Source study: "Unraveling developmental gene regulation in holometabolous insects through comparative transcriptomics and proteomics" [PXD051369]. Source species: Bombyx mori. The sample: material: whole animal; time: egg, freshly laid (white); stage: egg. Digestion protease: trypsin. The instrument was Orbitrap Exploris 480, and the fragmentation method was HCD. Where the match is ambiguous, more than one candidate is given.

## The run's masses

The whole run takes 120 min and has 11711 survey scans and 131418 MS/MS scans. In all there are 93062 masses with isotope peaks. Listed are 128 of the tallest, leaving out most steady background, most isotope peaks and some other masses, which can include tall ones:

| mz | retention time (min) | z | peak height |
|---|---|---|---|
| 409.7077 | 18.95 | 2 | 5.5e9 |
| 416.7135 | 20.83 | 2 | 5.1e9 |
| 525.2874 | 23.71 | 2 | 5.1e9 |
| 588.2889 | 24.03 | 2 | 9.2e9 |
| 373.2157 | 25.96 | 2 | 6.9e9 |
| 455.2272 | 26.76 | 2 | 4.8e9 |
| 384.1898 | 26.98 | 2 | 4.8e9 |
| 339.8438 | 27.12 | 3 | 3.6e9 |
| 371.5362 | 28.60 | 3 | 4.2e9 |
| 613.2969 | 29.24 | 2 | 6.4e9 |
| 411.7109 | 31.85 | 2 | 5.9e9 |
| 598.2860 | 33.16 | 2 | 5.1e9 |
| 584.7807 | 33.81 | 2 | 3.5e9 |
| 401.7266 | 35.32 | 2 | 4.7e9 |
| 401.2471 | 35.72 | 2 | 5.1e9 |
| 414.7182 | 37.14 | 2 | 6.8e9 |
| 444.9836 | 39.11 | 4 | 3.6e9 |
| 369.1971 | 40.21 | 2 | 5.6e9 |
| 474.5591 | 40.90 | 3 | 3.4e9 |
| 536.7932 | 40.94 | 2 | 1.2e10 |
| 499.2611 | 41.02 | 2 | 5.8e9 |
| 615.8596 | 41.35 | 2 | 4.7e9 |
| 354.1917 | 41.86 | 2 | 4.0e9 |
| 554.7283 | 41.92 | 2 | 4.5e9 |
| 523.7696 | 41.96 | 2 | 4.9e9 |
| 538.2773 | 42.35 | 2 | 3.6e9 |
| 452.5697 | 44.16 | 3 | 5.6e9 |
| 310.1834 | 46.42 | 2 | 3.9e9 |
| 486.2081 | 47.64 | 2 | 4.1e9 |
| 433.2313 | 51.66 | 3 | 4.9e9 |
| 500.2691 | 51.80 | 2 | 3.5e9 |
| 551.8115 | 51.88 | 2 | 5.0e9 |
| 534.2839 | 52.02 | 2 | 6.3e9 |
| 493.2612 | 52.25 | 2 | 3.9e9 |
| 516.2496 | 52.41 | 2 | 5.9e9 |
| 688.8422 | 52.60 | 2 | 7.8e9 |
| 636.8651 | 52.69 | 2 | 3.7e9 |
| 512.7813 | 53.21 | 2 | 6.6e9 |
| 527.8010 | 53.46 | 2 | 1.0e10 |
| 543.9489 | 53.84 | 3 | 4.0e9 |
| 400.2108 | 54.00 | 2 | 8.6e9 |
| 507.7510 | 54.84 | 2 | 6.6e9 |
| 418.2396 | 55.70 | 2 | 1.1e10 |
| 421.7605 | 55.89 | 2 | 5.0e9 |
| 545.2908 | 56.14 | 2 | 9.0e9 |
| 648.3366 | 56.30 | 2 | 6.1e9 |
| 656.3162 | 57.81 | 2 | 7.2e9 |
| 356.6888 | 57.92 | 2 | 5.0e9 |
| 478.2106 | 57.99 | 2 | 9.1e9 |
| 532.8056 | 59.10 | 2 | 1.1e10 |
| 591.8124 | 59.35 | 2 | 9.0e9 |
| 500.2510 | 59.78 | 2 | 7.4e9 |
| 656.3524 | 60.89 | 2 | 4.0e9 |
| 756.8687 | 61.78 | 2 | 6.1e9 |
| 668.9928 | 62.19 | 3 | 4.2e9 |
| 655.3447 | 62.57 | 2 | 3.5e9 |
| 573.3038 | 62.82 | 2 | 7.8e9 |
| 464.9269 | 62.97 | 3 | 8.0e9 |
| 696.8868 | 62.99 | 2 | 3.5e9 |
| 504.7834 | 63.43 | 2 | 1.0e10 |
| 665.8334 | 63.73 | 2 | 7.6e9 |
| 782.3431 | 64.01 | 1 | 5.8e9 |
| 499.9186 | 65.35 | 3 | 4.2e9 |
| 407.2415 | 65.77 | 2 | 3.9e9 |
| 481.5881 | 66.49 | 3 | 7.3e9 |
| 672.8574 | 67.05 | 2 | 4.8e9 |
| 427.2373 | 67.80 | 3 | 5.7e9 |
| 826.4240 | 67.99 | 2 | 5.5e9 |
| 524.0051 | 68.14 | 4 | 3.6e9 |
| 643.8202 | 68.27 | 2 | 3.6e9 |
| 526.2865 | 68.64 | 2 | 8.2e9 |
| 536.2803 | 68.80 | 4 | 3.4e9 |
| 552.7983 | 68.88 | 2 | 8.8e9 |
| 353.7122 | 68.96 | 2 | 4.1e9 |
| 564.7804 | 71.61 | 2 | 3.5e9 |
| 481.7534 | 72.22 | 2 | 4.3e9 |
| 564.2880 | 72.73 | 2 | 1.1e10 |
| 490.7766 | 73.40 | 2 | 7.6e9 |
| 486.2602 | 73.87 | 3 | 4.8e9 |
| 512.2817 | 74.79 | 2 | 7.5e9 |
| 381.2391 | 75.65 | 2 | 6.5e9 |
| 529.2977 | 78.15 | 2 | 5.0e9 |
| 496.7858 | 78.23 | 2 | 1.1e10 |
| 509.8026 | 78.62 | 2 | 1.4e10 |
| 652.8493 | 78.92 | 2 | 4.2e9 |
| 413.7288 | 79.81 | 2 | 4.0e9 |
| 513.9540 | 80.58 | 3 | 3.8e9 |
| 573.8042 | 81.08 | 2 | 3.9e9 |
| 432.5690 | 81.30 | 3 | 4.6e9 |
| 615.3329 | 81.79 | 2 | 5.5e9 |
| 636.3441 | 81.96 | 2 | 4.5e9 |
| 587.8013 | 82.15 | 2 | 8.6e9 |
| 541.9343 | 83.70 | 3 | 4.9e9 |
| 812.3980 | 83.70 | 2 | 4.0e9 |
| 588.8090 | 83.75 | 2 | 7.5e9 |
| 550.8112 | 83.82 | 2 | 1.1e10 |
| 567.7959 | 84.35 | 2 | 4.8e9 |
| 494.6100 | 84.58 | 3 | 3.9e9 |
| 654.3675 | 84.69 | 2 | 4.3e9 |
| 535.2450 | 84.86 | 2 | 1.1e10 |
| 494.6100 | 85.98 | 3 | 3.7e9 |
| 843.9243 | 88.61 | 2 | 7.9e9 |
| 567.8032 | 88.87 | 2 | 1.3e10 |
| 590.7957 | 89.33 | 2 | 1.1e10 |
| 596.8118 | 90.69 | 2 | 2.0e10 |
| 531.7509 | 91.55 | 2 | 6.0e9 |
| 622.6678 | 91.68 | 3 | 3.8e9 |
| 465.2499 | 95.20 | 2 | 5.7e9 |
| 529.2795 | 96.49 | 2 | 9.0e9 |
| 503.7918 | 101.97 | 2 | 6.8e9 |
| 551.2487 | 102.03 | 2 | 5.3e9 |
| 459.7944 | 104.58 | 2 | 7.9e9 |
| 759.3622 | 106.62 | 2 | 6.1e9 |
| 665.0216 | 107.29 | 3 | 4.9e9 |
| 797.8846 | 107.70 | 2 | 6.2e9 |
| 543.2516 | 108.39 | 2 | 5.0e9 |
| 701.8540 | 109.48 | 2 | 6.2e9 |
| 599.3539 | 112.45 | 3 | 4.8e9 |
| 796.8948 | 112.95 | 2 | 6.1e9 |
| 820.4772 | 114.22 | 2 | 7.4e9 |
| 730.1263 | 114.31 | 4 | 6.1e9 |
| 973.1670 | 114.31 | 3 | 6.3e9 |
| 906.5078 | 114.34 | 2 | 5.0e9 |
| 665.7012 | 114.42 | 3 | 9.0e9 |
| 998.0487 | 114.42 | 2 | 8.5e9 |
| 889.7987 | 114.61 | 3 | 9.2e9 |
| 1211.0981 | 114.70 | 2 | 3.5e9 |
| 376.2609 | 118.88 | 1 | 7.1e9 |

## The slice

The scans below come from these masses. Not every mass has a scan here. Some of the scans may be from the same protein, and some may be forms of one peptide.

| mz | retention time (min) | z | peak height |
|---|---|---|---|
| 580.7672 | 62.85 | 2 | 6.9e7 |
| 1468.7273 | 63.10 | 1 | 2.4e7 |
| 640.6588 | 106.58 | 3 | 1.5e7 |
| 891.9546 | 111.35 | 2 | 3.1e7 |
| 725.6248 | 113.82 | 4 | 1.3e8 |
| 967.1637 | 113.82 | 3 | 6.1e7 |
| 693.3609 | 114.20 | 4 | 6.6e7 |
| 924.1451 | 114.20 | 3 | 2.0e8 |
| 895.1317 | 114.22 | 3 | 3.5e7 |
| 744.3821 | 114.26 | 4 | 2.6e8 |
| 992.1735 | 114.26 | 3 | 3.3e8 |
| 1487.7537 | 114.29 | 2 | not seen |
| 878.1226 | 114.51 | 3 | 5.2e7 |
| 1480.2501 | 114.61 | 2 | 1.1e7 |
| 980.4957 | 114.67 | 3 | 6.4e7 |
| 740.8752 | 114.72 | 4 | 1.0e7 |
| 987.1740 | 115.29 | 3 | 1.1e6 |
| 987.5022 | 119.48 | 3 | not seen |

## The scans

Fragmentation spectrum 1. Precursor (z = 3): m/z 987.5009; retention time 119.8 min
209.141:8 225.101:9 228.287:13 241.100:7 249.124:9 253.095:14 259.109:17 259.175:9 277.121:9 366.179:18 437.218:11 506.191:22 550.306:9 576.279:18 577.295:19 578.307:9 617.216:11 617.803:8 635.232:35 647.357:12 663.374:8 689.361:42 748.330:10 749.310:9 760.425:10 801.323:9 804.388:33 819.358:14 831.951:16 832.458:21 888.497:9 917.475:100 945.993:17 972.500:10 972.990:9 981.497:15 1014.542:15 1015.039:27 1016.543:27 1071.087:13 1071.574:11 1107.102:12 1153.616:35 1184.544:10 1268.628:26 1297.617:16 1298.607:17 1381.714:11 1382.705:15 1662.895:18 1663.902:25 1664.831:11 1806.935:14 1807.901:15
Ranking:
1) [Carbamyl]-FSNDEIALHDLPAIIDHVLDISGQER, probability 0.60
2) another sequence or form, probability 0.40
Interpreted peaks: 576.28 is y5, 689.36 is y6 +I, 804.39 is y7 +D, 917.48 is y8 +L, 1016.54 is y9 +V, 1153.62 is y10 +H, 577.30 is y10^2+, 1268.63 is y11 +D, 1381.71 is y12 +I, 1662.90 is y15 +PAI, 831.95 is y15^2+, 888.50 is y16^2+ +L, 945.99 is y17^2+ +D, 1014.54 is y18^2+ +H, 1071.09 is y19^2+ +L, 749.31 is b6, 1298.61 is b11, 1807.90 is b16, 972.99 is b17^2+ +H, 981.50 is parent-18^3+, 225.10 is int(HD-28), 253.10 is int(HD), 366.18 is int(LHD), 437.22 is int(ALHD), 647.36 is int(PAIIDH), 832.46 is y15^2+ isotope, 1015.04 is y18^2+ isotope, 1382.71 is y12 isotope, 1663.90 is y15 isotope

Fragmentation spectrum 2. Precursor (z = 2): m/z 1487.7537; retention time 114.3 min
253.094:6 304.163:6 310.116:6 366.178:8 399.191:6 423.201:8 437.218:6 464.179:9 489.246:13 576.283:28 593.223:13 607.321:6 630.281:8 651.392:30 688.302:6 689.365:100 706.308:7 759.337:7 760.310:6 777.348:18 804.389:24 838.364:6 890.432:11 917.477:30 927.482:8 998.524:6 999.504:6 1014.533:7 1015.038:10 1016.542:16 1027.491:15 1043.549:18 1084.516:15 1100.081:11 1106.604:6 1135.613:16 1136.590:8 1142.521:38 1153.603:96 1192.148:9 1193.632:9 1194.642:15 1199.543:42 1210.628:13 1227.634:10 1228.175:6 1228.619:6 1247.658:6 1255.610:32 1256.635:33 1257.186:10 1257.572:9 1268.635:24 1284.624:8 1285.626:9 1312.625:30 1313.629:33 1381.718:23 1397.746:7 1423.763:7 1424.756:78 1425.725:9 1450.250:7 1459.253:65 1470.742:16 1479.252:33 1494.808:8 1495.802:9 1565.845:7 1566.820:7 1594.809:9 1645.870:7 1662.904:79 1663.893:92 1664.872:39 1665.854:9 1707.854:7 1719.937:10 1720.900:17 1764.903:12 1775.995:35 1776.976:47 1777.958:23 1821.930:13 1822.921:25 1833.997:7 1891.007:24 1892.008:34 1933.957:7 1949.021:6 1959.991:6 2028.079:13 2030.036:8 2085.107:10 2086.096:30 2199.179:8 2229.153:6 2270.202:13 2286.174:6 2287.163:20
Ranking:
1) FSNDEIALH[Carbamidomethyl]DLPAIIDHVLDISGQER, probability 0.70
2) another sequence or form, probability 0.30
Interpreted peaks: 304.16 is y2 +ER, 489.25 is y4 +GQ, 576.28 is y5 +S, 689.37 is y6 +I, 804.39 is y7 +D, 917.48 is y8 +L, 1016.54 is y9 +V, 1153.60 is y10 +H, 1268.64 is y11 +D, 1381.72 is y12 +I, 1494.81 is y13 +I, 1565.85 is y14 +A, 1662.90 is y15 +P, 1776.00 is y16 +L, 1891.01 is y17 +D, 2085.11 is y18 +H[Carbamidomethyl], 464.18 is b4, 593.22 is b5 +E, 706.31 is b6 +I, 777.35 is b7 +A, 890.43 is b8 +L, 1084.52 is b9 +H[Carbamidomethyl], 1199.54 is b10 +D, 1312.63 is b11 +L, 1821.93 is b16, 2286.17 is b20, 998.52 is y9-18, 999.50 is y9-17, 1135.61 is y10-18, 1136.59 is y10-17, 1645.87 is y15-17, 1247.66 is y22-17^2+, 688.30 is b6-18, 759.34 is b7-18, 760.31 is b7-17, 1479.25 is parent-17^2+, 253.09 is int(DH), 310.12 is int(H[Carbamidomethyl]D), 366.18 is int(IDH), 423.20 is int(LH[Carbamidomethyl]D), 1313.63 is b11 isotope, 1495.80 is y13 isotope, 1663.89 is y15 isotope, 1822.92 is b16 isotope, 1892.01 is y17 isotope

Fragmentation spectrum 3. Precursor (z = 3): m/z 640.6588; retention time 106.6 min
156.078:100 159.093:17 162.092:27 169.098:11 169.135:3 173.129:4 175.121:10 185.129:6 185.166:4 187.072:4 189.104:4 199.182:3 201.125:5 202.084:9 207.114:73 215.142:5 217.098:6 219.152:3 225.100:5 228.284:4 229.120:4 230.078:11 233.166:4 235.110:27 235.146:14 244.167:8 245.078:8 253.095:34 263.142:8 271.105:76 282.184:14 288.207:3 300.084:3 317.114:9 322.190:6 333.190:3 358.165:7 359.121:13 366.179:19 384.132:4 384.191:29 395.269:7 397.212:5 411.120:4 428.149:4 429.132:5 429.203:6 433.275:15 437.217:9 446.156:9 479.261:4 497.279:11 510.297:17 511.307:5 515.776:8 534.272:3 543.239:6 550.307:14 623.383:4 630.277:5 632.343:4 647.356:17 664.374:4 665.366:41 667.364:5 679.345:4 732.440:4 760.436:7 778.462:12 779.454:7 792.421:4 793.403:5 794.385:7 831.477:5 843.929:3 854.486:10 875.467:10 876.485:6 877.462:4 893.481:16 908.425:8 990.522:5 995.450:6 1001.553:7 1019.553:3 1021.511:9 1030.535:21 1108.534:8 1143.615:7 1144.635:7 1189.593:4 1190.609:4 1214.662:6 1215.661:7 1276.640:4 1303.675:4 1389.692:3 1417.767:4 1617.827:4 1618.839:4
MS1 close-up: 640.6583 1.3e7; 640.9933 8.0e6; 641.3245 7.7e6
Ranking:
1) FSNDEIALHDLPAIIDH, probability 0.99
Interpreted peaks: 156.08 is y1 +H, 271.11 is y2 +D, 384.19 is y3 +I, 497.28 is y4 +I, 665.37 is y6 +PA, 333.19 is y6^2+, 893.48 is y8 +DL, 1030.54 is y9 +H, 515.78 is y9^2+, 1143.62 is y10 +L, 1214.66 is y11 +A, 664.37 is y12^2+ +I, 235.11 is b2 +FS, 253.10 is y2-18, 366.18 is y3-18, 479.26 is y4-18, 550.31 is y5-18, 647.36 is y6-18, 760.44 is y7-18, 875.47 is y8-18, 217.10 is b2-18, 207.11 is a2, 169.10 is int(PA), 185.13 is int(IA), 201.13 is int(DL-28), 202.08 is int(SN), 229.12 is int(DL), 230.08 is int(ND), 245.08 is int(DE), 282.18 is int(LPA), 317.11 is int(SND), 322.19 is int(ALH), 358.17 is int(DEI), 359.12 is int(NDE), 395.27 is int(LPAI), 397.21 is int(DLPA), 429.20 is int(DEIA), 437.22 is int(ALHD), 446.16 is int(SNDE), 510.30 is int(PAIID), 1215.66 is y11 isotope

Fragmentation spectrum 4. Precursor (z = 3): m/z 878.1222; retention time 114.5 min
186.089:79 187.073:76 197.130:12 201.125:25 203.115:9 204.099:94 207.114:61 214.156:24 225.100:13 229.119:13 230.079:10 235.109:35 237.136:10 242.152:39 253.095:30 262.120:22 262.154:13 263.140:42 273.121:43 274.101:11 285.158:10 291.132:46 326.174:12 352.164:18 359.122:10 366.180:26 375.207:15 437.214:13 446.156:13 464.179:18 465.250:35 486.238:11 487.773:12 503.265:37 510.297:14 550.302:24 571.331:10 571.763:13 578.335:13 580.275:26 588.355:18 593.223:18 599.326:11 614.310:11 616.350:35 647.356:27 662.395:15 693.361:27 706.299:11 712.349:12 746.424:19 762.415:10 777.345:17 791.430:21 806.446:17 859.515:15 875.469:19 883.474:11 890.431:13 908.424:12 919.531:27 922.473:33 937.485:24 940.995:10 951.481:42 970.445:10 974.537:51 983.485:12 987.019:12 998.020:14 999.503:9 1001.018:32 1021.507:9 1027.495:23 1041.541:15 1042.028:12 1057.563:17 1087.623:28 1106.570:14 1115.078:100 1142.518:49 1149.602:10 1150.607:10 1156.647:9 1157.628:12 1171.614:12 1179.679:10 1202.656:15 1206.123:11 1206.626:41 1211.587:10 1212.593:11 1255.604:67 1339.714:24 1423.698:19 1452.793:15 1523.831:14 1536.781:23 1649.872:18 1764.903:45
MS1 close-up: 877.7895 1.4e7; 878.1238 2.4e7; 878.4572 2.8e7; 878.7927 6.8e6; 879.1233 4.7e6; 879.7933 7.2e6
Ranking:
1) FSNDEIALHDLPAIIDHVLDISGQ, probability 0.99
Interpreted peaks: 204.10 is y2 +GQ, 291.13 is y3 +S, 983.49 is y9, 235.11 is b2 +FS, 464.18 is b4 +ND, 593.22 is b5 +E, 777.35 is b7 +IA, 890.43 is b8 +L, 1027.50 is b9 +H, 1142.52 is b10 +D, 571.76 is b10^2+, 1255.60 is b11 +L, 1423.70 is b13 +PA, 712.35 is b13^2+, 1536.78 is b14 +I, 1649.87 is b15 +I, 1764.90 is b16 +D, 951.48 is b17^2+ +H, 1001.02 is b18^2+ +V, 1057.56 is b19^2+ +L, 1115.08 is b20^2+ +D, 1171.61 is b21^2+ +I, 186.09 is y2-18, 187.07 is y2-17, 273.12 is y3-18, 274.10 is y3-17, 1106.57 is b20-17^2+, 1206.12 is b22-18^2+, 1206.63 is b22-17^2+, 207.11 is a2, 999.50 is a9, 201.13 is int(IS), 225.10 is int(HD-28), 229.12 is int(DL), 230.08 is int(ND), 237.14 is int(HV), 253.10 is int(HD), 326.17 is int(DLP), 352.16 is int(DHV), 359.12 is int(NDE), 366.18 is int(LHD), 437.21 is int(ALHD), 446.16 is int(SNDE), 465.25 is int(IDHV), 510.30 is int(PAIID), 647.36 is int(PAIIDH)

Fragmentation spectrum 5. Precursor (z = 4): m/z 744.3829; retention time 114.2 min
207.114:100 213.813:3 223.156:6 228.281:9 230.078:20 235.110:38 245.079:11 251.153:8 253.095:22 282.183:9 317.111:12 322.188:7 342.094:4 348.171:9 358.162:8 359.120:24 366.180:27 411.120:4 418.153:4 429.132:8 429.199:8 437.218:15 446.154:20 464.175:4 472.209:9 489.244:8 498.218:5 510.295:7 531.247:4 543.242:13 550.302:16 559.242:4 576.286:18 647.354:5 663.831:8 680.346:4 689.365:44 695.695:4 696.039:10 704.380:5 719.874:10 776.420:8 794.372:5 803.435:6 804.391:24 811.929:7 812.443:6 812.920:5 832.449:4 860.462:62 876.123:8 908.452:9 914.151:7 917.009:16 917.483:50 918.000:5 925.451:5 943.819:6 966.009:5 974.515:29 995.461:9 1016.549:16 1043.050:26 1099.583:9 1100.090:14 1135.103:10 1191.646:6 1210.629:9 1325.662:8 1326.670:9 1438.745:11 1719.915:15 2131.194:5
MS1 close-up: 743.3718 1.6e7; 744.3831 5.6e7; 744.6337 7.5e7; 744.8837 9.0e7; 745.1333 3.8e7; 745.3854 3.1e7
Compared with scan 4, the neutral mass is about 342.16 Da heavier. Recurring here: that scan's b2 and b4. Shifted by that mass: that scan's y9 to 1325.66 (y11 here).
Ranking:
1) FSNDEIALHDLPAIIDH[Carbamidomethyl]VLDISGQER, probability 0.85
2) another sequence or form, probability 0.15
Interpreted peaks: 489.24 is y4, 576.29 is y5 +S, 689.37 is y6 +I, 804.39 is y7 +D, 917.48 is y8 +L, 1016.55 is y9 +V, 1210.63 is y10 +H[Carbamidomethyl], 1325.66 is y11 +D, 1438.75 is y12 +I, 719.87 is y12^2+, 776.42 is y13^2+ +I, 811.93 is y14^2+ +A, 1719.92 is y15 +P, 860.46 is y15^2+, 917.01 is y16^2+ +L, 974.52 is y17^2+ +D, 1043.05 is y18^2+ +H, 695.70 is y18^3+, 1099.58 is y19^2+ +L, 1135.10 is y20^2+ +A, 1191.65 is y21^2+ +I, 876.12 is y23^3+ +DE, 914.15 is y24^3+ +N, 235.11 is b2 +FS, 464.18 is b4 +ND, 472.21 is y4-17, 559.24 is y5-17, 803.44 is y14-17^2+, 966.01 is y17-17^2+, 207.11 is a2, 223.16 is int(LH-28), 230.08 is int(ND), 245.08 is int(DE), 251.15 is int(LH), 253.10 is int(HD), 282.18 is int(LPA), 317.11 is int(SND), 322.19 is int(ALH), 358.16 is int(DEI), 366.18 is int(LHD), 429.20 is int(DEIA), 437.22 is int(ALHD), 446.15 is int(SNDE), 510.30 is int(PAIID), 704.38 is int(PAIIDH[Carbamidomethyl]), 1100.09 is y19^2+ isotope, 1326.67 is y11 isotope

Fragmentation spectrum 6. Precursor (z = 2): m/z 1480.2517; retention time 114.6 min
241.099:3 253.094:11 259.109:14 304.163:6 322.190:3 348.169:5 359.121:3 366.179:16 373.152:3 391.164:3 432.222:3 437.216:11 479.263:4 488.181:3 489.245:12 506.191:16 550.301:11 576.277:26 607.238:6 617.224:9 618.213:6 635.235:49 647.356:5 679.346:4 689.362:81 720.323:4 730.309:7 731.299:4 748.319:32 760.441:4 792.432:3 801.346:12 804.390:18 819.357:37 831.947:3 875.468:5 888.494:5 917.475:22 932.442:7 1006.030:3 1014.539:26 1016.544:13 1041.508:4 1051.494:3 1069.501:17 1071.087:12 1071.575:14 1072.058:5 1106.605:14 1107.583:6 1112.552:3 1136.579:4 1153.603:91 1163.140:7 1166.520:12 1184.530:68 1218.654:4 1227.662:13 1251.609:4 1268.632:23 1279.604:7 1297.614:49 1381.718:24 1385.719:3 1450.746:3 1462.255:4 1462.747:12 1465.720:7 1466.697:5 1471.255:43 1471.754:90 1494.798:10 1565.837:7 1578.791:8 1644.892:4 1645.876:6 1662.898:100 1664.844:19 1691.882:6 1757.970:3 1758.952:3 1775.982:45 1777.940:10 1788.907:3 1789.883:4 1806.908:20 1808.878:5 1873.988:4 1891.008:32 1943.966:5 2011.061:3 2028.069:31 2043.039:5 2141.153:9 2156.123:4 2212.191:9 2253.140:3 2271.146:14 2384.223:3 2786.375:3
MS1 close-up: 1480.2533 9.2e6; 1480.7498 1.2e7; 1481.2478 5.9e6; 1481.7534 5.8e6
Relative to scan 5, the neutral mass is about 15.01 Da lighter. The peaks in common include that scan's y4, y5, y6, y7, y8 and y9.
Ranking:
1) [Acetyl]-FSNDEIALHDLPAIIDHVLDISGQER, probability 0.75
2) another sequence or form, probability 0.25
Interpreted peaks: 304.16 is y2 +ER, 432.22 is y3 +Q, 489.25 is y4 +G, 576.28 is y5 +S, 689.36 is y6 +I, 804.39 is y7 +D, 917.48 is y8 +L, 1016.54 is y9 +V, 1153.60 is y10 +H, 1268.63 is y11 +D, 1381.72 is y12 +I, 1494.80 is y13 +I, 1565.84 is y14 +A, 1662.90 is y15 +P, 831.95 is y15^2+, 1775.98 is y16 +L, 888.49 is y16^2+, 1891.01 is y17 +D, 2028.07 is y18 +H, 1014.54 is y18^2+, 2141.15 is y19 +L, 1071.09 is y19^2+, 2212.19 is y20 +A, 1106.61 is y20^2+, 1163.14 is y21^2+ +I, 1227.66 is y22^2+ +E, 1385.72 is y25^2+ +SND, 391.16 is b3 +[Acetyl]-FSN, 506.19 is b4 +D, 635.24 is b5 +E, 748.32 is b6 +I, 819.36 is b7 +A, 932.44 is b8 +L, 1069.50 is b9 +H, 1184.53 is b10 +D, 1297.61 is b11 +L, 1578.79 is b14 +PAI, 1691.88 is b15 +I, 1806.91 is b16 +D, 1943.97 is b17 +H, 2043.04 is b18 +V, 2156.12 is b19 +L, 2271.15 is b20 +D, 2384.22 is b21 +I, 1136.58 is y10-17, 1251.61 is y11-17, 1644.89 is y15-18, 1645.88 is y15-17, 1757.97 is y16-18, 1758.95 is y16-17, 1873.99 is y17-17, 1006.03 is y18-17^2+, 1218.65 is y22-18^2+, 259.11 is b2-18, 373.15 is b3-18, 488.18 is b4-18, 617.22 is b5-18, 618.21 is b5-17, 730.31 is b6-18, 731.30 is b6-17, 801.35 is b7-18, 1051.49 is b9-18, 1166.52 is b10-18, 1279.60 is b11-18, 1788.91 is b16-18, 1789.88 is b16-17, 2253.14 is b20-18, 607.24 is a5, 720.32 is a6, 1041.51 is a9, 1471.26 is parent-18^2+, 253.09 is int(HD), 322.19 is int(ALH), 359.12 is int(NDE), 366.18 is int(LHD), 437.22 is int(ALHD), 479.26 is int(LHDL), 647.36 is int(PAIIDH), 1471.75 is parent-18^2+ isotope

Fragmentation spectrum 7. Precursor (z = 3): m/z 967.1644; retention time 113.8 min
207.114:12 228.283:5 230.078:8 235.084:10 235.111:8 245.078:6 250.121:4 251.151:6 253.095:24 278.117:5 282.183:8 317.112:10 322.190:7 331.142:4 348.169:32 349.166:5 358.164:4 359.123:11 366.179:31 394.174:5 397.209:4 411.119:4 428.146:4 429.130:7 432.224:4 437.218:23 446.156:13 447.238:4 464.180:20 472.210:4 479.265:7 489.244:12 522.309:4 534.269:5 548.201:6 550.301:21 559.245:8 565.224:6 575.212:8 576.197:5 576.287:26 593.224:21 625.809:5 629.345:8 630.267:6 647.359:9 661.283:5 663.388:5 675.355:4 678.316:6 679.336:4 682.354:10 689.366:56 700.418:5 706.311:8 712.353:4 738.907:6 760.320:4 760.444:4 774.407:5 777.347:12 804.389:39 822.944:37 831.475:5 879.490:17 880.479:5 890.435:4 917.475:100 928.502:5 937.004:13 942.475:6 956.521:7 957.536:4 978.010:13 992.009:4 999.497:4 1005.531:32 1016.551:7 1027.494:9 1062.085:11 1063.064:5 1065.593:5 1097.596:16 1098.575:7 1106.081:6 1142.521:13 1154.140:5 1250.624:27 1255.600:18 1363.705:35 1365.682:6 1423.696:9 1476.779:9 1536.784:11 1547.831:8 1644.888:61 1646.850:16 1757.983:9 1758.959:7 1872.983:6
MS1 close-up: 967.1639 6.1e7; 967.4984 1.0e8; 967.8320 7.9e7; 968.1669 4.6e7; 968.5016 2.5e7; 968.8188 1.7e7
Relative to scan 5, the neutral mass is about 75.03 Da lighter. The peaks in common include that scan's b2, b4, y4, y5, y6, y7, y8 and y9. Shifted by that mass, divided by the ion's charge: that scan's y11 to 1250.62, y12 to 1363.71, y12^2+ to 682.35, y13^2+ to 738.91, y14^2+ to 774.41.
Ranking:
1) FSNDEIALHDLPAIID[Dehydrated]HVLDISGQER, probability 0.90
Interpreted peaks: 432.22 is y3 +QER, 489.24 is y4 +G, 576.29 is y5 +S, 689.37 is y6 +I, 804.39 is y7 +D, 917.48 is y8 +L, 1016.55 is y9 +V, 1250.62 is y11 +D[Dehydrated]H, 625.81 is y11^2+, 1363.71 is y12 +I, 682.35 is y12^2+, 1476.78 is y13 +I, 738.91 is y13^2+, 1547.83 is y14 +A, 774.41 is y14^2+, 1644.89 is y15 +P, 822.94 is y15^2+, 1757.98 is y16 +L, 879.49 is y16^2+, 1872.98 is y17 +D, 937.00 is y17^2+, 1005.53 is y18^2+ +H, 1062.09 is y19^2+ +L, 1097.60 is y20^2+ +A, 1154.14 is y21^2+ +I, 235.11 is b2 +FS, 464.18 is b4 +ND, 593.22 is b5 +E, 706.31 is b6 +I, 777.35 is b7 +A, 890.44 is b8 +L, 1027.49 is b9 +H, 1142.52 is b10 +D, 1255.60 is b11 +L, 1423.70 is b13 +PA, 712.35 is b13^2+, 1536.78 is b14 +I, 942.48 is b17^2+ +ID[Dehydrated]H, 992.01 is b18^2+ +V, 1106.08 is b20^2+ +LD, 559.25 is y5-17, 928.50 is y17-17^2+, 331.14 is b3-18, 575.21 is b5-18, 576.20 is b5-17, 760.32 is b7-17, 207.11 is a2, 678.32 is a6, 999.50 is a9, 230.08 is int(ND), 235.08 is int(D[Dehydrated]H), 245.08 is int(DE), 251.15 is int(LH), 253.10 is int(HD), 282.18 is int(LPA), 317.11 is int(SND), 322.19 is int(ALH), 348.17 is int(ID[Dehydrated]H), 358.16 is int(DEI), 359.12 is int(NDE), 366.18 is int(LHD), 397.21 is int(DLPA), 437.22 is int(ALHD), 446.16 is int(SNDE), 447.24 is int(ID[Dehydrated]HV), 472.21 is int(NDEI), 479.27 is int(LHDL), 629.35 is int(PAIID[Dehydrated]H)

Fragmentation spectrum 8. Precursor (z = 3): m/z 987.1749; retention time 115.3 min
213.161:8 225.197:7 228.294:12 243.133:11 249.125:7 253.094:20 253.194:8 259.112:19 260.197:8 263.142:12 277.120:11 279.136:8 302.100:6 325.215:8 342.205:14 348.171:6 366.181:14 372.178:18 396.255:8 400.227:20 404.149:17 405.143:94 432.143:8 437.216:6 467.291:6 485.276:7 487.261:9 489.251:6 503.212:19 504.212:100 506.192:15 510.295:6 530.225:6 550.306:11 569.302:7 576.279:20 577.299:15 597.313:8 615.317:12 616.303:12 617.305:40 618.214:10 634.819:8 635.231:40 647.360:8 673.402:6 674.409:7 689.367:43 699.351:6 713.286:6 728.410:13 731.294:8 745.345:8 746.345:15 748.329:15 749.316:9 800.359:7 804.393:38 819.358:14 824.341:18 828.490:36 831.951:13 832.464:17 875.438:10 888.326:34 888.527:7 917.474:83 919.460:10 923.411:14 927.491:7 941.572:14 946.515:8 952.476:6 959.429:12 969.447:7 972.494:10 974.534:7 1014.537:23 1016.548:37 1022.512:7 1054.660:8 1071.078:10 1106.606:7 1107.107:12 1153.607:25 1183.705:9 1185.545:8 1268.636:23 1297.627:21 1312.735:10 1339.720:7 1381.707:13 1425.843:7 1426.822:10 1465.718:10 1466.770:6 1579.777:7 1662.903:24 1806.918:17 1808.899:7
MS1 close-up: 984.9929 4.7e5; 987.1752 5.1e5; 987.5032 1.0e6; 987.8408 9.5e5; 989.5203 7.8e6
Relative to scan 5, this peptide measures about 15.00 Da lighter. Shared peaks include scan 5's y4, y5, y6, y7, y8 and y9.
Ranking:
1) [Acetyl]-FSNDEIALHDLPAIIDHVLDISGQER, probability 0.80
2) another sequence or form, probability 0.20
Interpreted peaks: 489.25 is y4, 576.28 is y5 +S, 689.37 is y6 +I, 804.39 is y7 +D, 917.47 is y8 +L, 1016.55 is y9 +V, 1153.61 is y10 +H, 577.30 is y10^2+, 1268.64 is y11 +D, 634.82 is y11^2+, 1381.71 is y12 +I, 1662.90 is y15 +PAI, 831.95 is y15^2+, 1014.54 is y18^2+ +HDL, 1071.08 is y19^2+ +L, 1106.61 is y20^2+ +A, 277.12 is b2 +[Acetyl]-FS, 506.19 is b4 +ND, 635.23 is b5 +E, 748.33 is b6 +I, 819.36 is b7 +A, 1297.63 is b11, 1465.72 is b13 +PA, 1806.92 is b16 +IID, 972.49 is b17^2+ +H, 259.11 is b2-18, 618.21 is b5-17, 731.29 is b6-17, 249.13 is a2, 342.21 is int(IID), 366.18 is int(LHD), 437.22 is int(ALHD), 510.30 is int(PAIID), 647.36 is int(PAIIDH), 1107.11 is y20^2+ isotope

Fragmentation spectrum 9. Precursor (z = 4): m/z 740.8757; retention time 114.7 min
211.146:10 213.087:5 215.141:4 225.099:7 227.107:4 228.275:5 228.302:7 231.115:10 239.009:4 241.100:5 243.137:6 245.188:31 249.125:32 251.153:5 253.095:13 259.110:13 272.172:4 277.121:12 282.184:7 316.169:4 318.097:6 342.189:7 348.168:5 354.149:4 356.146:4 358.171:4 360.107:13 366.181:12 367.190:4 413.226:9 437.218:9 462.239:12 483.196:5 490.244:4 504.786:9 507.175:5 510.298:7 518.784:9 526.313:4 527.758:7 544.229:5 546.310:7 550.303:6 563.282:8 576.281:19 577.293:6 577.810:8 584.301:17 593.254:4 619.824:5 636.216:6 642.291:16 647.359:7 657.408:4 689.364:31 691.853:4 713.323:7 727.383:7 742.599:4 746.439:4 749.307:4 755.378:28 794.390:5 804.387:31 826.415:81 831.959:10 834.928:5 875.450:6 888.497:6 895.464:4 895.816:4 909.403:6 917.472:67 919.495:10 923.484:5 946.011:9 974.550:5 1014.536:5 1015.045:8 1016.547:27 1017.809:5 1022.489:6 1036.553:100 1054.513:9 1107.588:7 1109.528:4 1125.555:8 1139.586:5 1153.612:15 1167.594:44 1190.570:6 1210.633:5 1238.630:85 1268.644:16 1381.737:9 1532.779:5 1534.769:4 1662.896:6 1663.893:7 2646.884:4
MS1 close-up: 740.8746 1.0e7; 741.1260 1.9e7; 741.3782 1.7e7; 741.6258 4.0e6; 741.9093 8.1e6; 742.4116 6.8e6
Compared with scan 5, the neutral mass is about 14.03 Da lighter. Shared peaks include that scan's y5, y6, y7, y8 and y9.
Ranking:
1) [Carbamyl]-FSNDEIALHDLPAIIDHVLDISGQER, probability 0.75
2) another sequence or form, probability 0.25
Interpreted peaks: 576.28 is y5, 689.36 is y6 +I, 804.39 is y7 +D, 917.47 is y8 +L, 1016.55 is y9 +V, 1153.61 is y10 +H, 577.29 is y10^2+, 1268.64 is y11 +D, 1381.74 is y12 +I, 1662.90 is y15 +PAI, 831.96 is y15^2+, 888.50 is y16^2+ +L, 946.01 is y17^2+ +D, 1014.54 is y18^2+ +H, 507.18 is b4, 636.22 is b5 +E, 749.31 is b6 +I, 593.25 is b10^2+, 895.46 is b16-18^2+, 282.18 is int(LPA), 366.18 is int(LHD), 437.22 is int(ALHD), 510.30 is int(PAIID), 647.36 is int(PAIIDH), 1015.05 is y18^2+ isotope, 1663.89 is y15 isotope

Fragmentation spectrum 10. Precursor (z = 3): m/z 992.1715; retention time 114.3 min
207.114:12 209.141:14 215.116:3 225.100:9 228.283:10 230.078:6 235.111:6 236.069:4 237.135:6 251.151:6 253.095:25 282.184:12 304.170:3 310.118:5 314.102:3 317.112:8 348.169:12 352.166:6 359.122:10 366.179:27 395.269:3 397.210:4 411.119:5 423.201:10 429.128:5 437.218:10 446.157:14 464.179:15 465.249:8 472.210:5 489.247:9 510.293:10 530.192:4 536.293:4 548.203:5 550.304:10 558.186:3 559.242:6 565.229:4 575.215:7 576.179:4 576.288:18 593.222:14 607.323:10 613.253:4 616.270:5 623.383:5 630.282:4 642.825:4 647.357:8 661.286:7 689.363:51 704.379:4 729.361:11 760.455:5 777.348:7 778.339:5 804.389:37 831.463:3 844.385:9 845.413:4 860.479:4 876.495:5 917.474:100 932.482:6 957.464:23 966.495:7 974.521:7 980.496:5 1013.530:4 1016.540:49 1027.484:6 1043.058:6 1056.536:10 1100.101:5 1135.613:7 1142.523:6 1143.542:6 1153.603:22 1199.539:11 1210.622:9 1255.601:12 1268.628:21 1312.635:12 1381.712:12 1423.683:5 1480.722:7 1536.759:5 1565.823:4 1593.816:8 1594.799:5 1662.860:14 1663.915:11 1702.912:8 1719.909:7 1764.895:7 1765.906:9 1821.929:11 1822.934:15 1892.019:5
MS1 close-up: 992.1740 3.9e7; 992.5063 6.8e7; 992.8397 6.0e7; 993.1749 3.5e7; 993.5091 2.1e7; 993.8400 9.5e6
Ranking:
1) FSNDEIALHD[Carbamidomethyl]LPAIIDHVLDISGQER, probability 0.50
2) FSNDEIALH[Carbamidomethyl]DLPAIIDHVLDISGQER, probability 0.10
3) another sequence or form, probability 0.40
Localization is not certain.
Interpreted peaks for the leading candidate: 489.25 is y4, 576.29 is y5 +S, 689.36 is y6 +I, 804.39 is y7 +D, 917.47 is y8 +L, 1016.54 is y9 +V, 1153.60 is y10 +H, 1268.63 is y11 +D, 1381.71 is y12 +I, 1565.82 is y14 +AI, 1662.86 is y15 +P, 974.52 is y17^2+ +D[Carbamidomethyl]L, 1043.06 is y18^2+ +H, 235.11 is b2 +FS, 464.18 is b4 +ND, 593.22 is b5 +E, 777.35 is b7 +IA, 1027.48 is b9 +LH, 1199.54 is b10 +D[Carbamidomethyl], 1312.64 is b11 +L, 1480.72 is b13 +PA, 1593.82 is b14 +I, 1821.93 is b16 +ID, 472.21 is y4-17, 559.24 is y5-17, 1135.61 is y10-18, 575.22 is b5-18, 845.41 is b15-17^2+, 207.11 is a2, 565.23 is a5, 209.14 is int(HV-28), 225.10 is int(DH-28), 230.08 is int(ND), 237.14 is int(HV), 251.15 is int(LH), 253.10 is int(DH), 282.18 is int(LPA), 310.12 is int(HD[Carbamidomethyl]), 317.11 is int(SND), 352.17 is int(DHV), 359.12 is int(NDE), 366.18 is int(IDH), 395.27 is int(LPAI), 423.20 is int(LHD[Carbamidomethyl]), 446.16 is int(SNDE), 465.25 is int(IDHV), 510.29 is int(PAIID), 647.36 is int(PAIIDH), 1822.93 is b16 isotope

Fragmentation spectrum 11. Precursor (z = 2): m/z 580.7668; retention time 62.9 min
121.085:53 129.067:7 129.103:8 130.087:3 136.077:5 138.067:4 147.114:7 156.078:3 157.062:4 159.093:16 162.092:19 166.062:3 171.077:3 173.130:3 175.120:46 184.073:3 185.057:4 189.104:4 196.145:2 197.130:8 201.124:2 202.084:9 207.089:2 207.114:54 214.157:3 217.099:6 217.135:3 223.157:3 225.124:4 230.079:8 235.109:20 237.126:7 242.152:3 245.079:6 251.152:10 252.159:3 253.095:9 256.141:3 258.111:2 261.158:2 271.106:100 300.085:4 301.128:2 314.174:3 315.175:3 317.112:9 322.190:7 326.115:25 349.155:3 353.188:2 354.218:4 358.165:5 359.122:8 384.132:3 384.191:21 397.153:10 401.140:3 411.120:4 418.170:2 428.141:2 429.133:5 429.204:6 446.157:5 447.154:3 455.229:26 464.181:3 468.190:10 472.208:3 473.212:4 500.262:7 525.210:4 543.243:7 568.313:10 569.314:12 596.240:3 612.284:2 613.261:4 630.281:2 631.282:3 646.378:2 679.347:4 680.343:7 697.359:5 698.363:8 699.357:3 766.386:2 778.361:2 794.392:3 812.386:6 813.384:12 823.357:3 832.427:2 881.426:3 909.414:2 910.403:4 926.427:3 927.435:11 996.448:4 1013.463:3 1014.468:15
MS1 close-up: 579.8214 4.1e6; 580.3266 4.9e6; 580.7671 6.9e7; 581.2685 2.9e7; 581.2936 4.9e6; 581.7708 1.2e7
Compared with scan 3, this peptide measures about 759.44 Da lighter. Shared peaks include that scan's b2. Moved by the same mass: that scan's y9 to 271.11 (y2 here), y11 to 455.23 (y4 here).
Ranking:
1) FSNDEIALHD, probability 0.99
Interpreted peaks: 271.11 is y2 +HD, 384.19 is y3 +L, 455.23 is y4 +A, 568.31 is y5 +I, 697.36 is y6 +E, 812.39 is y7 +D, 926.43 is y8 +N, 1013.46 is y9 +S, 235.11 is b2 +FS, 349.16 is b3 +N, 464.18 is b4 +D, 253.10 is y2-18, 679.35 is y6-18, 217.10 is b2-18, 447.15 is b4-17, 207.11 is a2, 314.17 is int(EIA), 317.11 is int(SND), 322.19 is int(ALH), 358.17 is int(DEI), 359.12 is int(NDE), 429.20 is int(DEIA), 446.16 is int(SNDE), 472.21 is int(NDEI)

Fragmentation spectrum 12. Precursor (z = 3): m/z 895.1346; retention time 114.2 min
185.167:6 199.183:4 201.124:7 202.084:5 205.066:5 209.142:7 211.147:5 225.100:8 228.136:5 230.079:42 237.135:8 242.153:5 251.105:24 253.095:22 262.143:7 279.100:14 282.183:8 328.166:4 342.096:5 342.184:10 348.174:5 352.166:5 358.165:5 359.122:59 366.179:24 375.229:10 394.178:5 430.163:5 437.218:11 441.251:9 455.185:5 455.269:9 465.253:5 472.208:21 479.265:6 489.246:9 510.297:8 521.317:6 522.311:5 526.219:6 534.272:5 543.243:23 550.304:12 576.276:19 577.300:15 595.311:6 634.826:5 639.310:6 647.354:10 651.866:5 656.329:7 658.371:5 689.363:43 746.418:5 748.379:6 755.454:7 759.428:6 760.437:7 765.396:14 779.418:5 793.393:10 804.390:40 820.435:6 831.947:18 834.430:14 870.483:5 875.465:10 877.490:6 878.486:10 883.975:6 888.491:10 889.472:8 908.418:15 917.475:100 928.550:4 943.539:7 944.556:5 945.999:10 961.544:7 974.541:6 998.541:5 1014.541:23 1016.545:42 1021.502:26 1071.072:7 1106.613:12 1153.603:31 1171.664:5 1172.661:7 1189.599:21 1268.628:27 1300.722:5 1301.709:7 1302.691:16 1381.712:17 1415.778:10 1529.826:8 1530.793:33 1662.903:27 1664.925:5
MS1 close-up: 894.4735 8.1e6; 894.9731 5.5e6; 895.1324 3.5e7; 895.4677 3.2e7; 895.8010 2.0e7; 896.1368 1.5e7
Compared with scan 5, the neutral mass is about 291.12 Da lighter. The peaks in common include scan 5's y4, y5, y6, y7, y8 and y9.
Ranking:
1) NDEIALHDLPAIIDHVLDISGQER, probability 0.99
Interpreted peaks: 489.25 is y4, 576.28 is y5 +S, 689.36 is y6 +I, 804.39 is y7 +D, 917.48 is y8 +L, 1016.55 is y9 +V, 1153.60 is y10 +H, 577.30 is y10^2+, 1268.63 is y11 +D, 634.83 is y11^2+, 1381.71 is y12 +I, 1662.90 is y15 +PAI, 831.95 is y15^2+, 888.49 is y16^2+ +L, 946.00 is y17^2+ +D, 1014.54 is y18^2+ +H, 1071.07 is y19^2+ +L, 1106.61 is y20^2+ +A, 230.08 is b2 +ND, 359.12 is b3 +E, 472.21 is b4 +I, 543.24 is b5 +A, 656.33 is b6 +L, 793.39 is b7 +H, 908.42 is b8 +D, 1021.50 is b9 +L, 1189.60 is b11 +PA, 595.31 is b11^2+, 1302.69 is b12 +I, 1415.78 is b13 +I, 1530.79 is b14 +D, 834.43 is b15^2+ +H, 883.98 is b16^2+ +V, 394.18 is y7-17^2+, 998.54 is y9-18, 342.10 is b3-17, 455.19 is b4-17, 526.22 is b5-17, 639.31 is b6-17, 875.47 is b16-17^2+, 202.08 is a2, 765.40 is a7, 889.47 is parent-17^3+, 201.12 is int(IS), 209.14 is int(HV-28), 211.15 is int(LP), 225.10 is int(HD-28), 237.14 is int(HV), 253.10 is int(HD), 282.18 is int(LPA), 352.17 is int(DHV), 358.17 is int(DEI), 366.18 is int(LHD), 437.22 is int(ALHD), 479.27 is int(LHDL), 510.30 is int(PAIID), 647.35 is int(PAIIDH)

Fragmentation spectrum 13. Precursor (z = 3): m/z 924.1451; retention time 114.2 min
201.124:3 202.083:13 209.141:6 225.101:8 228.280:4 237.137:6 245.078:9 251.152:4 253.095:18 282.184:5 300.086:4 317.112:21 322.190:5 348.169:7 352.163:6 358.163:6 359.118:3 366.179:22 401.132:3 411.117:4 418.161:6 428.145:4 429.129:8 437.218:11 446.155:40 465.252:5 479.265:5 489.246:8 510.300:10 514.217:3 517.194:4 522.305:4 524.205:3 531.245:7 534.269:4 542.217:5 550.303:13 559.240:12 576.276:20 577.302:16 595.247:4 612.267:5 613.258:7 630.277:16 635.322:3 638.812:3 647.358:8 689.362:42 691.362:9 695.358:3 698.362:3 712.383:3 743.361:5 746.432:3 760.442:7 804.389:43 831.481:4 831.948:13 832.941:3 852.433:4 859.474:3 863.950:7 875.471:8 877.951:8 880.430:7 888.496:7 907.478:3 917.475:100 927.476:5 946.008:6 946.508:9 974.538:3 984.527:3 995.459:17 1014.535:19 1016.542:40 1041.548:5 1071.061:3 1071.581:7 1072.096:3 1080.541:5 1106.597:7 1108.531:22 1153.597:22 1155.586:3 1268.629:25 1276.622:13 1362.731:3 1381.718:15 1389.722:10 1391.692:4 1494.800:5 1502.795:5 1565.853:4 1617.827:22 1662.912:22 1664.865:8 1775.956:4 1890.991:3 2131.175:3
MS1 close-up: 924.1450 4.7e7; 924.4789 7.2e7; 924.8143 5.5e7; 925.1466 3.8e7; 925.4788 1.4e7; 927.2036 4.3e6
Relative to scan 12, this peptide measures about 87.03 Da heavier. The two peak together, so the shorter may have broken off the longer in the ion source. Recurring here: that scan's y11, y12, y15, y15^2+, y16^2+, y17^2+, y18^2+ and y20^2+. Moved by the same mass: scan 12's b2 to 317.11 (b3 here), b3 to 446.16 (b4 here), b4 to 559.24 (b5 here), b5 to 630.28 (b6 here), b6 to 743.36 (b7 here).
Ranking:
1) SNDEIALHDLPAIIDHVLDISGQER, probability 0.99
Interpreted peaks: 489.25 is y4, 576.28 is y5 +S, 689.36 is y6 +I, 804.39 is y7 +D, 917.48 is y8 +L, 1016.54 is y9 +V, 1153.60 is y10 +H, 577.30 is y10^2+, 1268.63 is y11 +D, 1381.72 is y12 +I, 691.36 is y12^2+, 1494.80 is y13 +I, 1565.85 is y14 +A, 1662.91 is y15 +P, 831.95 is y15^2+, 1775.96 is y16 +L, 888.50 is y16^2+, 1890.99 is y17 +D, 946.01 is y17^2+, 1014.54 is y18^2+ +H, 1106.60 is y20^2+ +AL, 202.08 is b2 +SN, 317.11 is b3 +D, 446.16 is b4 +E, 559.24 is b5 +I, 630.28 is b6 +A, 743.36 is b7 +L, 880.43 is b8 +H, 995.46 is b9 +D, 1108.53 is b10 +L, 1276.62 is b12 +PA, 638.81 is b12^2+, 1389.72 is b13 +I, 695.36 is b13^2+, 1502.80 is b14 +I, 1617.83 is b15 +D, 877.95 is b16^2+ +H, 927.48 is b17^2+ +V, 1041.55 is b19^2+ +LD, 300.09 is b3-17, 428.15 is b4-18, 429.13 is b4-17, 542.22 is b5-17, 612.27 is b6-18, 613.26 is b6-17, 418.16 is a4, 531.25 is a5, 1080.54 is a10, 201.12 is int(IS), 209.14 is int(HV-28), 225.10 is int(HD-28), 237.14 is int(HV), 245.08 is int(DE), 251.15 is int(LH), 253.10 is int(HD), 282.18 is int(LPA), 322.19 is int(ALH), 352.16 is int(DHV), 358.16 is int(DEI), 366.18 is int(LHD), 437.22 is int(ALHD), 465.25 is int(IDHV), 479.27 is int(LHDL), 647.36 is int(PAIIDH), 946.51 is y17^2+ isotope

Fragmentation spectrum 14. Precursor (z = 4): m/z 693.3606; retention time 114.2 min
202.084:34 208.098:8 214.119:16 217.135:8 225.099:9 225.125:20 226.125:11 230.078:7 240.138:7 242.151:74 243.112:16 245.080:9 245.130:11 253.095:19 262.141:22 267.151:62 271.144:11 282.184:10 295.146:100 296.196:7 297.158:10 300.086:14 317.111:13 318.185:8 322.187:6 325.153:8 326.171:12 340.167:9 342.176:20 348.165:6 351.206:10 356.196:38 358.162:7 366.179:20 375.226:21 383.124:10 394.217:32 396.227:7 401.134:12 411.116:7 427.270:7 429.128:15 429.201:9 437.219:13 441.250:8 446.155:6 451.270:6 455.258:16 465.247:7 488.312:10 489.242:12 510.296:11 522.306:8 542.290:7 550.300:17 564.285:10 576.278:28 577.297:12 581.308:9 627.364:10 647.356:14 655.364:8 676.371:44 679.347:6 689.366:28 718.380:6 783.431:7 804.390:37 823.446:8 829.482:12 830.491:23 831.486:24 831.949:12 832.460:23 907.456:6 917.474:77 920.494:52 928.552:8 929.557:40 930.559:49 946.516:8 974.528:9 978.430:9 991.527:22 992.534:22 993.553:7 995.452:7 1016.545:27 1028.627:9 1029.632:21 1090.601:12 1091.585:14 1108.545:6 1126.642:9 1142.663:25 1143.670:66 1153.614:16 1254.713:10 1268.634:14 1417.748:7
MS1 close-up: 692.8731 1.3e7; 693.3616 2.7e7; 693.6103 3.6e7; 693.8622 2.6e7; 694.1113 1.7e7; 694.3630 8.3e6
Same neutral mass as scan 13, at another charge and at about the same time. Shared peaks include that scan's y5, y6, y7, y8, y9, y10, y11 and y15^2+.
Ranking:
1) SNDEIALHDLPAIIDHVLDISGQER, probability 0.99
Interpreted peaks: 489.24 is y4, 576.28 is y5 +S, 689.37 is y6 +I, 804.39 is y7 +D, 917.47 is y8 +L, 1016.55 is y9 +V, 1153.61 is y10 +H, 1268.63 is y11 +D, 783.43 is y14^2+ +AII, 831.95 is y15^2+ +P, 202.08 is b2 +SN, 317.11 is b3 +D, 446.16 is b4 +E, 995.45 is b9, 1108.55 is b10 +L, 823.45 is y15-17^2+, 300.09 is b3-17, 429.13 is b4-17, 978.43 is b9-17, 282.18 is int(LPA), 322.19 is int(ALH), 326.17 is int(DLP), 358.16 is int(DEI), 366.18 is int(LHD), 429.20 is int(DEIA), 437.22 is int(ALHD), 465.25 is int(IDHV), 510.30 is int(PAIID), 647.36 is int(PAIIDH)

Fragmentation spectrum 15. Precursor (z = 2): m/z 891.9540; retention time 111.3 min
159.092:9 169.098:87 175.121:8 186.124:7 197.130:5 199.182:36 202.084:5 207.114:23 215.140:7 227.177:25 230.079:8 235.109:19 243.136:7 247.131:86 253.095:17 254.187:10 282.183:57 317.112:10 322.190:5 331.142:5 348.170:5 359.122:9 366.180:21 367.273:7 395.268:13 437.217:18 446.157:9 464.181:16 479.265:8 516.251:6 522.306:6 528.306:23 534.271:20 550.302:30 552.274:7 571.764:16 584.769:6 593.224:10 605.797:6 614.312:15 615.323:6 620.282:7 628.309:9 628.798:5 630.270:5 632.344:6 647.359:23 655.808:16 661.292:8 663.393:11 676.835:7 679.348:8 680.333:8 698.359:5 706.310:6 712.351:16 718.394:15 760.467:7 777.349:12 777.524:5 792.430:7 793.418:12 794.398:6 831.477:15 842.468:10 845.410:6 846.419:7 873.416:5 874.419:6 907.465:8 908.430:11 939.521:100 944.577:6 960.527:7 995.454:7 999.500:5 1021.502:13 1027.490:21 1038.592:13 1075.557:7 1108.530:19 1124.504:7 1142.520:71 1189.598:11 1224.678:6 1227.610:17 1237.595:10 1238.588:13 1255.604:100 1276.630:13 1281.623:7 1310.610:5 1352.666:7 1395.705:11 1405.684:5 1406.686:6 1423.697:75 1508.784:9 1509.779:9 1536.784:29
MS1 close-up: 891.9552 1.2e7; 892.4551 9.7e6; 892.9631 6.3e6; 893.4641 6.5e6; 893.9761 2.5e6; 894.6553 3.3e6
Relative to scan 3, this peptide measures about 137.06 Da lighter. Shared peaks include that scan's b2. Moved by the same mass: that scan's y3 to 247.13 (y2 here), y6 to 528.31 (y5 here).
Ranking:
1) FSNDEIALHDLPAIID, probability 0.99
Interpreted peaks: 247.13 is y2 +ID, 528.31 is y5 +PAI, 235.11 is b2 +FS, 464.18 is b4 +ND, 593.22 is b5 +E, 706.31 is b6 +I, 777.35 is b7 +A, 1027.49 is b9 +LH, 1142.52 is b10 +D, 571.76 is b10^2+, 1255.60 is b11 +L, 628.31 is b11^2+, 1352.67 is b12 +P, 676.84 is b12^2+, 1423.70 is b13 +A, 712.35 is b13^2+, 1536.78 is b14 +I, 331.14 is b3-18, 1124.50 is b10-18, 1237.60 is b11-18, 1238.59 is b11-17, 1405.68 is b13-18, 207.11 is a2, 999.50 is a9, 1227.61 is a11, 1395.71 is a13, 1508.78 is a14, 282.18 is int(LPA), 317.11 is int(SND), 322.19 is int(ALH), 359.12 is int(NDE), 366.18 is int(LHD), 395.27 is int(LPAI), 437.22 is int(ALHD), 446.16 is int(SNDE), 479.27 is int(LHDL), 1406.69 is b13-18 isotope, 1509.78 is a14 isotope

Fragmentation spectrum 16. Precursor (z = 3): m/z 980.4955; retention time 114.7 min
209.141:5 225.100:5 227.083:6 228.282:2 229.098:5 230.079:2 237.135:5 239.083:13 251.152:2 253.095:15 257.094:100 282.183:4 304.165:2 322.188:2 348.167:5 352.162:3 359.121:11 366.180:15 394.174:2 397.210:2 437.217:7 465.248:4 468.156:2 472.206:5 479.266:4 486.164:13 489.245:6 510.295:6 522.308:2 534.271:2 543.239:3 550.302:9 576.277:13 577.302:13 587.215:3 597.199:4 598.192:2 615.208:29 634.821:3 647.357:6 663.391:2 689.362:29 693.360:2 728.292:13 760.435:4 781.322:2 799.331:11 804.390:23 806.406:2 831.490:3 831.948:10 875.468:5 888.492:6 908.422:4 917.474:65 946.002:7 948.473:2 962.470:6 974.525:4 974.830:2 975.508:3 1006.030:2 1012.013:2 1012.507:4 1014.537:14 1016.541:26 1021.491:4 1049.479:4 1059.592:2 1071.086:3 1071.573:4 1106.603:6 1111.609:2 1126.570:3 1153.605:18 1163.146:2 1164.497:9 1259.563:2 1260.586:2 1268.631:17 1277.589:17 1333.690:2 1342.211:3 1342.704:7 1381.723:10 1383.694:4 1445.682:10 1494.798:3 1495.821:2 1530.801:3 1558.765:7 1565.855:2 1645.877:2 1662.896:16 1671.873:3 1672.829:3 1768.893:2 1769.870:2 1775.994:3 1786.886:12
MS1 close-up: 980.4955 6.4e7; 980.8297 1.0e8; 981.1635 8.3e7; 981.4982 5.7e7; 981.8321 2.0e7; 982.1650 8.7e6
Ranking: not identified

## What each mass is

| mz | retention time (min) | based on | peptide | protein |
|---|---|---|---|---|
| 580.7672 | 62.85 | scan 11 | FSNDEIALHD | Egg-specific protein (Q17219) |
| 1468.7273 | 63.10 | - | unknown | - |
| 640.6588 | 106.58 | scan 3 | FSNDEIALHDLPAIIDH | Egg-specific protein (Q17219) |
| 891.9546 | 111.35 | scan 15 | FSNDEIALHDLPAIID | Egg-specific protein (Q17219) |
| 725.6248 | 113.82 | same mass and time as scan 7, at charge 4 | FSNDEIALHDLPAIID[Dehydrated]HVLDISGQER | Egg-specific protein (Q17219) |
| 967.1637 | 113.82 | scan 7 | FSNDEIALHDLPAIID[Dehydrated]HVLDISGQER | Egg-specific protein (Q17219) |
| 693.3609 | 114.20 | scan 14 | SNDEIALHDLPAIIDHVLDISGQER | Egg-specific protein (Q17219) |
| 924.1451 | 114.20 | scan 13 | SNDEIALHDLPAIIDHVLDISGQER | Egg-specific protein (Q17219) |
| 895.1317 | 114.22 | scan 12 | NDEIALHDLPAIIDHVLDISGQER | Egg-specific protein (Q17219) |
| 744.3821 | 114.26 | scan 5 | FSNDEIALHDLPAIIDH[Carbamidomethyl]VLDISGQER | Egg-specific protein (Q17219) |
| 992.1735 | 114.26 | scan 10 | FSNDEIALHD[Carbamidomethyl]LPAIIDHVLDISGQER (only a guess) | Egg-specific protein (Q17219), if the peptide is right |
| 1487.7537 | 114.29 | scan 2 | FSNDEIALH[Carbamidomethyl]DLPAIIDHVLDISGQER (uncertain) | Egg-specific protein (Q17219), if the peptide is right |
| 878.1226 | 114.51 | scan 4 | FSNDEIALHDLPAIIDHVLDISGQ | Egg-specific protein (Q17219) |
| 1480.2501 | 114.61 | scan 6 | [Acetyl]-FSNDEIALHDLPAIIDHVLDISGQER (uncertain) | Egg-specific protein (Q17219), if the peptide is right |
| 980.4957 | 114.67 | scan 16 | unknown | - |
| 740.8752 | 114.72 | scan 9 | [Carbamyl]-FSNDEIALHDLPAIIDHVLDISGQER (uncertain) | Egg-specific protein (Q17219), if the peptide is right |
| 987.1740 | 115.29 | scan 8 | [Acetyl]-FSNDEIALHDLPAIIDHVLDISGQER (uncertain) | Egg-specific protein (Q17219), if the peptide is right |
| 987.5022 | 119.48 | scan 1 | [Carbamyl]-FSNDEIALHDLPAIIDHVLDISGQER (uncertain) | Egg-specific protein (Q17219), if the peptide is right |

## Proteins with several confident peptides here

- Scans 3, 4, 5, 7, 11, 12, 13, 14 and 15: 7 peptides of Egg-specific protein (693022, Q17219). These scans cover residues 296-321 of its 559 residues. Scans 1, 2, 6, 8, 9 and 10 may belong here too.